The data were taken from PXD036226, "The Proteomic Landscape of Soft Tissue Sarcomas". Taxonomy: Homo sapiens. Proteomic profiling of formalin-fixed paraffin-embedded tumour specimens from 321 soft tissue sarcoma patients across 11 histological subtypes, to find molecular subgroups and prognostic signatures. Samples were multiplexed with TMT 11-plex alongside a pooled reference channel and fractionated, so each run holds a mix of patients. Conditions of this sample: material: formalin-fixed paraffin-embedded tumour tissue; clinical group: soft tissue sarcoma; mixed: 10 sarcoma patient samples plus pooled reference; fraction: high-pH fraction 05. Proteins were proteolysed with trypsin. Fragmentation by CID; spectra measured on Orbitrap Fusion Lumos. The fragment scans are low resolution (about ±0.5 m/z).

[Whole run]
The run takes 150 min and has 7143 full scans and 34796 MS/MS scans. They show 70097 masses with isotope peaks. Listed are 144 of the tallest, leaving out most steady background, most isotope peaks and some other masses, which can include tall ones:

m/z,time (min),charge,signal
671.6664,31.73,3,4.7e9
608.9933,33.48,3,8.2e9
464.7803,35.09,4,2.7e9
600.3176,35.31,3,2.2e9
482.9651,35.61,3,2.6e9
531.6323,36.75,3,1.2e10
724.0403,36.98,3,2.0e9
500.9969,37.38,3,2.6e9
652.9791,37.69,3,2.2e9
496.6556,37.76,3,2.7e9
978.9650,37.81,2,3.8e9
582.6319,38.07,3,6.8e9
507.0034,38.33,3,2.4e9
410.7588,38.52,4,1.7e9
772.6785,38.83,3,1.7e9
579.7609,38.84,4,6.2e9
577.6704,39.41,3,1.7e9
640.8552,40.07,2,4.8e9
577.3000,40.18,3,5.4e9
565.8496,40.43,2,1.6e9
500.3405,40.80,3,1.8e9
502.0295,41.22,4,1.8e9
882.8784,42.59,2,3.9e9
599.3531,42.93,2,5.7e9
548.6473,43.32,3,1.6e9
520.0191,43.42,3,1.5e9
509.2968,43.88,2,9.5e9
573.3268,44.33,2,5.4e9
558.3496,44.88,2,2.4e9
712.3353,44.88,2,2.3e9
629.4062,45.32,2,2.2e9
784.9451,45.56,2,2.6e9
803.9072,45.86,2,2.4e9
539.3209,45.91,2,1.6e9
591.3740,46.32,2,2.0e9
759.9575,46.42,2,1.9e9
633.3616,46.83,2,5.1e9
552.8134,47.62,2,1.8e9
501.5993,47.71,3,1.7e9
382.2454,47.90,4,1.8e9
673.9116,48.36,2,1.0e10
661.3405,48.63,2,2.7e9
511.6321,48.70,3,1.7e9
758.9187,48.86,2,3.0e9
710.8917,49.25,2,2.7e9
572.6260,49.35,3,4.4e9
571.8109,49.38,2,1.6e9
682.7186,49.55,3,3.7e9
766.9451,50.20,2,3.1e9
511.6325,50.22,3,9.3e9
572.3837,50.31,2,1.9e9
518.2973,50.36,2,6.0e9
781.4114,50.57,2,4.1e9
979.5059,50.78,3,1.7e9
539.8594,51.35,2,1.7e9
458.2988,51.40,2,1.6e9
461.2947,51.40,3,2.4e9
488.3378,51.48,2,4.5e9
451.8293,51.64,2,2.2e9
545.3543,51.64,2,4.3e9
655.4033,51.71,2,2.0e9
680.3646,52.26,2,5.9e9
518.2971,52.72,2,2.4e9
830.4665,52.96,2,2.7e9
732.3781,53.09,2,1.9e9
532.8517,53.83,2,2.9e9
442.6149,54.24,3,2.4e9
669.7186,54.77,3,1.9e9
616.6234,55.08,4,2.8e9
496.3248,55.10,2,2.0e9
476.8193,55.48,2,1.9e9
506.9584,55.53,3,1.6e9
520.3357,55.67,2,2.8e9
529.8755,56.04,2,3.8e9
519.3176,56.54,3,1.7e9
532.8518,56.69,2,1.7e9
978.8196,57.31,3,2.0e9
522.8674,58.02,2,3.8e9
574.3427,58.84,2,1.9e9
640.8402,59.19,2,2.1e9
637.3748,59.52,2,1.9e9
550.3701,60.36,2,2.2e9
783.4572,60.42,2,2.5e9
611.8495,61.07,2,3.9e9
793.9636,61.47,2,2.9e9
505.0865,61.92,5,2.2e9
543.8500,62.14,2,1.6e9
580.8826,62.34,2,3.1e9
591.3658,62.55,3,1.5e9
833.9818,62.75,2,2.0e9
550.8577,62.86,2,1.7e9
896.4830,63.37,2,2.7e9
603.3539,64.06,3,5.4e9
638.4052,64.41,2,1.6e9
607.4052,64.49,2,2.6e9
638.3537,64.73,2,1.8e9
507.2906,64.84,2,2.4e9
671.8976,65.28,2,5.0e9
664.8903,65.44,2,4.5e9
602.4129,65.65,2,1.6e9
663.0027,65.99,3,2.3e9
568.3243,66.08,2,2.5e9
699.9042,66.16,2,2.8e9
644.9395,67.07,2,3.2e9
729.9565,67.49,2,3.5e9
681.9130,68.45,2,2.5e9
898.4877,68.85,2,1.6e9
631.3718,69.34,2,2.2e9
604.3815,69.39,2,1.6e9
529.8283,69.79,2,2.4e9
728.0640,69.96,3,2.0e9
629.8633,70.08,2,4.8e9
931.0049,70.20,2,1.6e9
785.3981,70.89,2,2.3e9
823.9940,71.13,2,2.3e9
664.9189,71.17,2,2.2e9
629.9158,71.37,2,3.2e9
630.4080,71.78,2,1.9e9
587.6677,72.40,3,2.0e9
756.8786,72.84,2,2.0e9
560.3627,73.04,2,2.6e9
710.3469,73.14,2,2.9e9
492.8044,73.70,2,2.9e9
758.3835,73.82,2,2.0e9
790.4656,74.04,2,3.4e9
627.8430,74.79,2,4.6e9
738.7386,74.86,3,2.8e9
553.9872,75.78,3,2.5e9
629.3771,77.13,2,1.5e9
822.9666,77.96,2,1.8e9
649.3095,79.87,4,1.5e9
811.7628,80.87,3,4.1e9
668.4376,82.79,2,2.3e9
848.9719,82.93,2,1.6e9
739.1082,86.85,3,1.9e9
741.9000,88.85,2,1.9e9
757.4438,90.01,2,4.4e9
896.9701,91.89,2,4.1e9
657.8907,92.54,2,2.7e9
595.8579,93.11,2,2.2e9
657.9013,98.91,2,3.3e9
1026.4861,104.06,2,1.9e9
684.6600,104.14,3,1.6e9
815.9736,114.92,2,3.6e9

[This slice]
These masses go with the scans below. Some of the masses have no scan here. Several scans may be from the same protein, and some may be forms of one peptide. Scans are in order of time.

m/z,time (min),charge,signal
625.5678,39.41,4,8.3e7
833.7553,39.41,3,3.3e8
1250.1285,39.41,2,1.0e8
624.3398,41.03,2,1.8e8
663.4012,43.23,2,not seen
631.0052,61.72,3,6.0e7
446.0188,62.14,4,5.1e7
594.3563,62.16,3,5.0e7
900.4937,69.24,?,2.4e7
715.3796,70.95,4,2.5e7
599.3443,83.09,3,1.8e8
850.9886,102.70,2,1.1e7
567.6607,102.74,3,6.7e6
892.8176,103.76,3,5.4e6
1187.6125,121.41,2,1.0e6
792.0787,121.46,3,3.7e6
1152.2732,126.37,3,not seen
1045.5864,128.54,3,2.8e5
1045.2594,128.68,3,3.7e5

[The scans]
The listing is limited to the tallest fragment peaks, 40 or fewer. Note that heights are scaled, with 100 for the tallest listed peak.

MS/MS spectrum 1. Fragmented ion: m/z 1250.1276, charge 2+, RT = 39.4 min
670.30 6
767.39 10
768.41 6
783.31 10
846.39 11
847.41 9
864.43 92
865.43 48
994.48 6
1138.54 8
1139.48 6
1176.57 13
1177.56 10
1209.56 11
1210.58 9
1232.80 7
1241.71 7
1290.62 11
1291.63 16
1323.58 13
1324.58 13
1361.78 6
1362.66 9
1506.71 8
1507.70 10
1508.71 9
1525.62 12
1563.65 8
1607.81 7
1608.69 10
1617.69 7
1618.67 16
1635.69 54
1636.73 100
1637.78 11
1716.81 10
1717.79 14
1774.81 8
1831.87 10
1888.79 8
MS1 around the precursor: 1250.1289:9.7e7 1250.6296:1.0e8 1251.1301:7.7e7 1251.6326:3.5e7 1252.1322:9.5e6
Peak assignments:
| m/z | ion |
|---|---|
| 670.30 | y8 |
| 767.39 | y9 +P |
| 864.43 | y10 +P |
| 1176.57 | y13 +PSQ |
| 1290.62 | y15 +GG |
| 1361.78 | y16 +A |
| 1716.81 | y21 |
| 783.31 | b9 |
| 994.48 | b12 +PGG |
| 1138.54 | b14 +GS |
| 1209.56 | b15 +A |
| 1323.58 | b17 +GG |
| 1507.70 | b19 +PS |
| 1635.69 | b20 +Q |
| 846.39 | y10-H2O |
| 1617.69 | b20-H2O |
| 1618.67 | b20-NH3 |
| 1607.81 | a20 |
| 768.41 | y9 13C |
| 865.43 | y10 13C |
| 1139.48 | b14 13C |
| 1177.56 | y13 13C |
| 1210.58 | b15 13C |
| 1324.58 | b17 13C |
| 1508.71 | b19 13C |
Hits:
- (+229.16)-GGGGPGGGGPGGGSAGGPSQPPGGGGPGIR (fairly high)
Source protein: Far upstream element-binding protein 2 (KHSRP, Q92945)

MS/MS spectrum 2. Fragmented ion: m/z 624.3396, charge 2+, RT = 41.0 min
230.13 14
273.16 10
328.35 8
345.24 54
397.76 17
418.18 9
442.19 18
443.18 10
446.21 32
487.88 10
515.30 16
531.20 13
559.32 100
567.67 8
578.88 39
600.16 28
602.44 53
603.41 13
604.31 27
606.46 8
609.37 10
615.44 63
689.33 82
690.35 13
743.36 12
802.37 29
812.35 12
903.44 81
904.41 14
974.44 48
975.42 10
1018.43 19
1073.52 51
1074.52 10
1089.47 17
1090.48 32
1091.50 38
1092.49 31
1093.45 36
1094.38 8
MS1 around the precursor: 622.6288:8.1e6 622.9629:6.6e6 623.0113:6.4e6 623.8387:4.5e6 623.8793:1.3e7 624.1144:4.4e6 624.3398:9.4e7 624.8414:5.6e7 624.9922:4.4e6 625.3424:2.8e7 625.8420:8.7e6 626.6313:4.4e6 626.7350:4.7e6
Peak assignments:
| m/z | ion |
|---|---|
| 689.33 | y6 |
| 802.37 | y7 +L |
| 903.44 | y8 +T |
| 446.21 | b2 +(+229.16)-DT |
| 559.32 | b3 +L |
| 743.36 | b5 +PS |
| 974.44 | b7 +C(+57.02)A |
| 1073.52 | b8 +V |
| 328.35 | y3-NH3 |
| 418.18 | a2 |
| 531.20 | a3 |
| 345.24 | y3 or b1 |
| 615.44 | p-H2O++ |
| 690.35 | y6 13C |
| 904.41 | y8 13C |
| 975.42 | b7 13C |
| 1074.52 | b8 13C |
Hits:
- (+229.16)-DTLPSC(+57.02)AVR (high)
Source protein: N-acetylmuramoyl-L-alanine amidase (PGLYRP2, Q96PD5)

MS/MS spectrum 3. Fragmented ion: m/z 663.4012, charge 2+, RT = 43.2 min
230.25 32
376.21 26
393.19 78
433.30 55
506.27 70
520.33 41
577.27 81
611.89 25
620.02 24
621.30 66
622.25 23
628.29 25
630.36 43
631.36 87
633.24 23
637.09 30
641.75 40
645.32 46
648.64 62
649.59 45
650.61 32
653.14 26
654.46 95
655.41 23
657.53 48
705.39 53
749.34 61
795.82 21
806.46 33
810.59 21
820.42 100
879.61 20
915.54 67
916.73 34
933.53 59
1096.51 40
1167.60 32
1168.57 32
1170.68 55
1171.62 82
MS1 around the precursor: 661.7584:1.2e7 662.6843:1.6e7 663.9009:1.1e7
Peak assignments:
| m/z | ion |
|---|---|
| 376.21 | y1 +K(+229.16) |
| 433.30 | y2 +G |
| 520.33 | y3 +S |
| 621.30 | y4 +T |
| 749.34 | y5 +Q |
| 820.42 | y6 +A |
| 933.53 | y7 +L |
| 393.19 | b1 +(+229.16)-Y |
| 506.27 | b2 +L |
| 577.27 | b3 +A |
| 705.39 | b4 +Q |
| 806.46 | b5 +T |
| 654.46 | p-H2O++ |
| 622.25 | y4 13C |
Hits:
- (+229.16)-YLAQTSGK(+229.16) (high)
Source protein: Glutathione peroxidase 7 (GPX7, Q96SL4)

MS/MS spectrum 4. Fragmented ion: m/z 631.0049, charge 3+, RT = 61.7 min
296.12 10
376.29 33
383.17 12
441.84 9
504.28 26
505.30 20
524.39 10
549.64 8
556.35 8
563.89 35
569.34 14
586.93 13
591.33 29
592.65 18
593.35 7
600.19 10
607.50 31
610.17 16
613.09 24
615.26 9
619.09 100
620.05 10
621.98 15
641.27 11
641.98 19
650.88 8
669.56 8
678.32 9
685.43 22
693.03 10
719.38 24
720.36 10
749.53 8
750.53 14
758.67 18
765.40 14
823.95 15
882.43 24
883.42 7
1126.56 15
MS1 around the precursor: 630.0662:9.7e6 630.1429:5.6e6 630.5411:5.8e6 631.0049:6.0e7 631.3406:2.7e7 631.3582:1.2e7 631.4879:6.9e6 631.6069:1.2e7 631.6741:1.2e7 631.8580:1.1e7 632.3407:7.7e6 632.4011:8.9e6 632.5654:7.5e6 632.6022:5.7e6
Peak assignments:
| m/z | ion |
|---|---|
| 376.29 | y1 +K(+229.16) |
| 504.28 | y2 +Q |
| 591.33 | y3 +S |
| 296.12 | y3++ |
| 678.32 | y4 +S |
| 765.40 | y5 +S |
| 383.17 | y5++ |
| 586.93 | y8++ +YN(+0.98)E |
| 556.35 | b3 +(+229.16)-INV |
| 719.38 | b4 +Y |
| 882.43 | b5 +Y |
| 441.84 | b5++ |
| 1126.56 | b7 +N(+0.98)E |
| 563.89 | b7++ |
| 607.50 | b8++ +S |
| 650.88 | b9++ +S |
| 758.67 | b11++ +SQ |
| 641.98 | b9-H2O++ |
| 685.43 | b10-H2O++ |
| 749.53 | b11-H2O++ |
| 720.36 | b4 13C |
| 883.42 | b5 13C |
Hits:
- (+229.16)-INVYYN(+0.98)ESSSQK(+229.16) (fairly high)
Source protein: Tubulin beta-6 chain (TUBB6, Q9BUF5)

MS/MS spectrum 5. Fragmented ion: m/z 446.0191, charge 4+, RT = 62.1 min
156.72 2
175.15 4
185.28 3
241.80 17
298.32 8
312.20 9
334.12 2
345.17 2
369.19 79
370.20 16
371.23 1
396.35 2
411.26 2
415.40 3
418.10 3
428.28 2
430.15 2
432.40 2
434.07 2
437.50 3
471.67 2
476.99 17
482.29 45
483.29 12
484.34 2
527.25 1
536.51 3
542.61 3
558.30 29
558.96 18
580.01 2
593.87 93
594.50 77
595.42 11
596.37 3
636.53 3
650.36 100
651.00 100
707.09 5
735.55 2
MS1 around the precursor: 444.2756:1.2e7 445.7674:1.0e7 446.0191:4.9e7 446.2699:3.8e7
Peak assignments:
| m/z | ion |
|---|---|
| 175.15 | y1 +R |
| 312.20 | y2 +H |
| 369.19 | y3 +G |
| 185.28 | y3++ |
| 482.29 | y4 +L |
| 241.80 | y4++ |
| 595.42 | y5 +L |
| 298.32 | y5++ |
| 415.40 | y7++ +YA |
| 476.99 | b7++ |
| 558.30 | b8++ +Y |
| 593.87 | b9++ +A |
| 650.36 | b10++ +L |
| 707.09 | b11++ +L |
| 735.55 | b12++ +G |
| 370.20 | y3 13C |
| 483.29 | y4 13C |
| 596.37 | y5 13C |
Hits:
- (+229.16)-AGLLRPDYALLGHR (high)
Source protein: N-acetylmuramoyl-L-alanine amidase (PGLYRP2, Q96PD5)

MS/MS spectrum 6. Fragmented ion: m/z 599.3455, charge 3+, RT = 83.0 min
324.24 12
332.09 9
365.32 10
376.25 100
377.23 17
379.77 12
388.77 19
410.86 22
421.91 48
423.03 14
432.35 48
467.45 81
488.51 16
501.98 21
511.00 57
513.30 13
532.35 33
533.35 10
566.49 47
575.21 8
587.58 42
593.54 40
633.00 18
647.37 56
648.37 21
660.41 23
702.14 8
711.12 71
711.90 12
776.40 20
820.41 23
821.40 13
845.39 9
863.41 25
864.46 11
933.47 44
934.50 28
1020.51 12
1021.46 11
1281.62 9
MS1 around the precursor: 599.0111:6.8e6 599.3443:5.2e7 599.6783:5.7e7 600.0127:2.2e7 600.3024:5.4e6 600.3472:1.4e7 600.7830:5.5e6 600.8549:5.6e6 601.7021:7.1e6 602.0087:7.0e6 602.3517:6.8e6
Peak assignments: no assignments
Hits: no confident match

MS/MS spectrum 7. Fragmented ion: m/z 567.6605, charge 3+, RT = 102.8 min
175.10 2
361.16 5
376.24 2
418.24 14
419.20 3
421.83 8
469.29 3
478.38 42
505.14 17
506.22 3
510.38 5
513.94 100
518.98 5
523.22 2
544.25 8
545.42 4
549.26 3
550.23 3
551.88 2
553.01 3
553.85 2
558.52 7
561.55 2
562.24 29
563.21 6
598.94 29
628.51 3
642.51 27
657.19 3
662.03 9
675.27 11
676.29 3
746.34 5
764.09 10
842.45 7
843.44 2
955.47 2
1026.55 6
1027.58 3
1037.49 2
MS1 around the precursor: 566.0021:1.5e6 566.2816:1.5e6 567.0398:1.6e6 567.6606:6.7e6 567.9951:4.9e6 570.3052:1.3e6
Peak assignments:
| m/z | ion |
|---|---|
| 175.10 | y1 +R |
| 361.16 | y2 +W |
| 418.24 | y3 +G |
| 505.14 | y4 +S |
| 562.24 | y5 +G |
| 675.27 | y6 +L |
| 746.34 | y7 +A |
| 842.45 | b6 |
| 955.47 | b7 +L |
| 478.38 | b7++ |
| 1026.55 | b8 +A |
| 513.94 | b8++ |
| 598.94 | b10++ +LG |
| 764.09 | b13++ +SGW |
| 544.25 | y5-H2O |
| 469.29 | b7-H2O++ |
| 662.03 | b12-H2O++ |
| 642.51 | b11++ or b4 |
| 419.20 | y3 13C |
| 506.22 | y4 13C |
| 545.42 | y5-H2O 13C |
| 563.21 | y5 13C |
| 676.29 | y6 13C |
| 843.44 | b6 13C |
| 1027.58 | b8 13C |
Hits:
- (+229.16)-LELGEALALGSGWR (high)
Source protein: U8 snoRNA-decapping enzyme (NUDT16, Q96DE0)

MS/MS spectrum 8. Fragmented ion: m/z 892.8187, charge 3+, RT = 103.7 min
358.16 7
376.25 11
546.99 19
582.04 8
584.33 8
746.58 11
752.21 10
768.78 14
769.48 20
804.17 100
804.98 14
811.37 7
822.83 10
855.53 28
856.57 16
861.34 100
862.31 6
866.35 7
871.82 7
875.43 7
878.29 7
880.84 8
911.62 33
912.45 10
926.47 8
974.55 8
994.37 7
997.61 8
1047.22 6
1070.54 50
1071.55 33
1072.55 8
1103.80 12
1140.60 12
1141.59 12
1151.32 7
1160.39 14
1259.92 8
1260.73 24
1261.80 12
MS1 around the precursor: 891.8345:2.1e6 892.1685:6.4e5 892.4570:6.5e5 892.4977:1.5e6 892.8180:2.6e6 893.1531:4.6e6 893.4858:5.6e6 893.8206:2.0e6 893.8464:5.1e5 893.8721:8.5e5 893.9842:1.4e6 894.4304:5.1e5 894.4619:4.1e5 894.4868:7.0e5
Peak assignments:
| m/z | ion |
|---|---|
| 376.25 | y1 +K(+229.16) |
| 1070.54 | y7 |
| 768.78 | y11++ |
| 911.62 | y14++ +IGD |
| 1047.22 | y17++ +VGD |
| 1103.80 | y18++ +L |
| 1160.39 | y19++ +I |
| 358.16 | b1 +(+229.16)-Q |
| 584.33 | b3 +IL |
| 855.53 | b6 +VGD |
| 1140.60 | b9 +IGD |
| 746.58 | b12++ +TVE(+21.98) |
| 804.17 | b13++ +D |
| 997.61 | y16++ or a8 |
| 856.57 | b6 13C |
| 1071.55 | y7 13C |
Hits:
- (+229.16)-QILVGDIGDTVEDPYTSFVK(+229.16) plus a sodium ion in place of a proton (+21.982 Da), site not determined (low)
Source protein: Cofilin-2 (CFL2, Q9Y281), if the peptide is right

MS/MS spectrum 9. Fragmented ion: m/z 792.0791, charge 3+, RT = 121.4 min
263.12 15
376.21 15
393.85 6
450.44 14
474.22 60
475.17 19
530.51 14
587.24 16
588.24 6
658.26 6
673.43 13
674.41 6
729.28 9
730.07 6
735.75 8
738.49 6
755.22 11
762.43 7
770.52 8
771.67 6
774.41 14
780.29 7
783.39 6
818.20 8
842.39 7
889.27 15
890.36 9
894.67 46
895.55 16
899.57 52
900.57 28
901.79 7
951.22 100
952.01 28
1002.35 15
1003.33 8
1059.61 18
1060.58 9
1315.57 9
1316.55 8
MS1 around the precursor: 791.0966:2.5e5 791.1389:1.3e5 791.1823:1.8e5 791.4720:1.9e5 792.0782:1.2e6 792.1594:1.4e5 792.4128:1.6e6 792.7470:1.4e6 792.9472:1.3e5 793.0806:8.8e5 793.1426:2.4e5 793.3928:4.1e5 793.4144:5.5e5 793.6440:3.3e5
Peak assignments:
| m/z | ion |
|---|---|
| 263.12 | y2 +PF |
| 474.22 | y4 +PN |
| 587.24 | y5 +I |
| 658.26 | y6 +A |
| 1315.57 | y12 |
| 673.43 | b5 |
| 393.85 | b6++ +L |
| 899.57 | b7 +I |
| 450.44 | b7++ |
| 1059.61 | b8 +C(+57.02) |
| 530.51 | b8++ |
| 894.67 | b15++ |
| 951.22 | b16++ +I |
| 842.39 | y15-H2O++ |
| 729.28 | b12++ or y13-H2O++ |
| 588.24 | y5 13C |
| 674.41 | b5 13C |
| 900.57 | b7 13C |
| 1060.58 | b8 13C |
| 1316.55 | y12 13C |
Hits:
- (+229.16)-GTSVVLIC(+57.02)PQDGMEAIPNPF (fairly high)
Source protein: U6 snRNA-associated Sm-like protein LSm7 (LSM7, Q9UK45)

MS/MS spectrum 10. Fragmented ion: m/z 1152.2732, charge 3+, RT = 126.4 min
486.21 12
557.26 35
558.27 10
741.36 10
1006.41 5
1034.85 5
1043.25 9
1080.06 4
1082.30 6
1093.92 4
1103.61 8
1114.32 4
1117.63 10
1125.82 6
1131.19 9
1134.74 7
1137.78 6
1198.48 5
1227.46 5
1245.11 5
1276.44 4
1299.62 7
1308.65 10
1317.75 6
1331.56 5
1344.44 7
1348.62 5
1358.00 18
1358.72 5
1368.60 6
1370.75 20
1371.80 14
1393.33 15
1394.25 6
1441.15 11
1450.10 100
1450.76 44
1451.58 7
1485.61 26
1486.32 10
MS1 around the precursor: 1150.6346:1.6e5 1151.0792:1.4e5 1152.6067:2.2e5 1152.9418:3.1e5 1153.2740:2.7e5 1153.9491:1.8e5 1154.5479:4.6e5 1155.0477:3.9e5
Peak assignments:
| m/z | ion |
|---|---|
| 486.21 | y4 |
| 557.26 | y5 +A |
| 741.36 | y7 +AI |
| 1043.25 | y19++ |
| 1299.62 | b10 |
| 1370.75 | b11 +A |
| 1358.00 | b23++ |
| 1393.33 | b24++ +A |
| 1485.61 | b26++ +IA |
| 1348.62 | b23-H2O++ |
| 1450.10 | y27++ or b25++ |
| 558.27 | y5 13C |
| 1371.80 | b11 13C |
Hits:
- (+229.16)-VINLPLDSM(+15.99)AAPWETGDTFPDVVAIAPDVR (fairly high)
Source protein: N-acetylmuramoyl-L-alanine amidase (PGLYRP2, Q96PD5)

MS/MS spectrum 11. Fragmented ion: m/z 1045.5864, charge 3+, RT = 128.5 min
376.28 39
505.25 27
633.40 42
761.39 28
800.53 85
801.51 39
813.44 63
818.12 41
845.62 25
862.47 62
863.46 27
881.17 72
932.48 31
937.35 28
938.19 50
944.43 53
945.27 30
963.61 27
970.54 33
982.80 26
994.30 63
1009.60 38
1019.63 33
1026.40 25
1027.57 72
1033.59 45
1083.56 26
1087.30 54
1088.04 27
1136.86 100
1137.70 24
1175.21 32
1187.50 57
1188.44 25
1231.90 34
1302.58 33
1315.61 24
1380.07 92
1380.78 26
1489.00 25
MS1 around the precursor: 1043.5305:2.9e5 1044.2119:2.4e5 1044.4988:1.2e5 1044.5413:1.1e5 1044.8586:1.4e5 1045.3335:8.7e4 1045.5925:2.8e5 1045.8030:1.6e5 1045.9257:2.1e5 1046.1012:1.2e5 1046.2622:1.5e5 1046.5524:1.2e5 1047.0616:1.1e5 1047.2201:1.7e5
Peak assignments:
| m/z | ion |
|---|---|
| 376.28 | y1 +K(+229.16) |
| 505.25 | y2 +E |
| 633.40 | y3 +Q |
| 761.39 | y4 +Q |
| 862.47 | y5 +T |
| 1019.63 | y16++ |
| 800.53 | b6 |
| 938.19 | b16++ |
| 1088.04 | b19++ +LDA |
| 1187.50 | b21++ +VT |
| 1315.61 | b23++ +QQ |
| 1380.07 | b24++ +E |
| 845.62 | y5-NH3 or b14++ |
| 801.51 | b6 13C |
| 863.46 | y5 13C |
Hits:
- (+229.16)-SLSGLLPAQ(+0.98)TSLEYALLDAVTQQEK(+229.16) (very low)
- (+229.16)-SLSGLLPAQTSLEYALLDAVTQ(+0.98)QEK(+229.16) (very low)
Too few site-determining ions to place the modification firmly.
Source protein: NHL repeat-containing protein 2 (NHLRC2, Q8NBF2), if the peptide is right

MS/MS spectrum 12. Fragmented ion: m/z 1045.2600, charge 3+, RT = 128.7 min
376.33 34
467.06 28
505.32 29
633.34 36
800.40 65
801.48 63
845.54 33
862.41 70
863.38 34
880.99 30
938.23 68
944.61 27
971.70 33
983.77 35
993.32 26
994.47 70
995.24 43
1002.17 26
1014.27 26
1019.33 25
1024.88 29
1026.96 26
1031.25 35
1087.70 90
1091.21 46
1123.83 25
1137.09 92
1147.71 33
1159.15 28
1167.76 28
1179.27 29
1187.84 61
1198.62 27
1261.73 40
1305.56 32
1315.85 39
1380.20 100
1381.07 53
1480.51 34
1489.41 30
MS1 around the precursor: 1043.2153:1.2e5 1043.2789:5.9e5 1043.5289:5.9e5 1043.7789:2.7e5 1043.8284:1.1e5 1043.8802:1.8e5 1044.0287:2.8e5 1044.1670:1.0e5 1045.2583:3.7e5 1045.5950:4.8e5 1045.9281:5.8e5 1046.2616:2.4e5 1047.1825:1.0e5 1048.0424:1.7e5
Peak assignments:
| m/z | ion |
|---|---|
| 376.33 | y1 +K(+229.16) |
| 505.32 | y2 +E |
| 633.34 | y3 +Q |
| 862.41 | y5 +TQ |
| 1147.71 | y8 +DAV |
| 1019.33 | y16++ |
| 1167.76 | y19++ +PAQ |
| 800.40 | b6 |
| 845.54 | b14++ |
| 880.99 | b15++ +A |
| 994.47 | b17++ +LL |
| 1137.09 | b20++ +DAV |
| 1380.20 | b24++ |
| 944.61 | y6-NH3 |
| 863.38 | y5 13C |
Hits:
- (+229.16)-SLSGLLPAQTSLEYALLDAVTQQEK(+229.16) (fairly high)
Source protein: NHL repeat-containing protein 2 (NHLRC2, Q8NBF2)

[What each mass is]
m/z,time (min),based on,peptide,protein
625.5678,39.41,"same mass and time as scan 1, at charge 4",(+229.16)-GGGGPGGGGPGGGSAGGPSQPPGGGGPGIR,KHSRP
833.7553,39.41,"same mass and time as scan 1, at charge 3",(+229.16)-GGGGPGGGGPGGGSAGGPSQPPGGGGPGIR,KHSRP
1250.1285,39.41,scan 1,(+229.16)-GGGGPGGGGPGGGSAGGPSQPPGGGGPGIR,KHSRP
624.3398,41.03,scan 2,(+229.16)-DTLPSC(+57.02)AVR,PGLYRP2
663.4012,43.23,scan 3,(+229.16)-YLAQTSGK(+229.16),GPX7
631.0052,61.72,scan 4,(+229.16)-INVYYN(+0.98)ESSSQK(+229.16),TUBB6
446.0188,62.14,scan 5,(+229.16)-AGLLRPDYALLGHR,PGLYRP2
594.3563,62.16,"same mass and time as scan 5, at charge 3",(+229.16)-AGLLRPDYALLGHR,PGLYRP2
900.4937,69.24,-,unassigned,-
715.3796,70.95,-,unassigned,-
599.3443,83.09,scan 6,unassigned,-
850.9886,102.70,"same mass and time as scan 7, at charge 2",(+229.16)-LELGEALALGSGWR,NUDT16
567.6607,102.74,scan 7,(+229.16)-LELGEALALGSGWR,NUDT16
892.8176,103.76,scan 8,"(+229.16)-QILVGDIGDTVEDPYTSFVK(+229.16) plus a sodium ion in place of a proton (+21.982 Da), site not determined (only a guess)","CFL2, if the peptide is right"
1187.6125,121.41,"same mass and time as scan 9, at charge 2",(+229.16)-GTSVVLIC(+57.02)PQDGMEAIPNPF,LSM7
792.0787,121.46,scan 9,(+229.16)-GTSVVLIC(+57.02)PQDGMEAIPNPF,LSM7
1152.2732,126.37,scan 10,(+229.16)-VINLPLDSM(+15.99)AAPWETGDTFPDVVAIAPDVR,PGLYRP2
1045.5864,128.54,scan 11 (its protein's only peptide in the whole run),(+229.16)-SLSGLLPAQ(+0.98)TSLEYALLDAVTQQEK(+229.16) (only a guess),"NHLRC2, if the peptide is right (rests on one peptide)"
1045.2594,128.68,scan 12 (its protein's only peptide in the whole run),(+229.16)-SLSGLLPAQTSLEYALLDAVTQQEK(+229.16),NHLRC2 (rests on one peptide)

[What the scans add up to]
- Scans 2, 5 and 10: 3 peptides of N-acetylmuramoyl-L-alanine amidase (PGLYRP2, Q96PD5). These scans cover residues 137-166 and 501-523 of its 576 residues.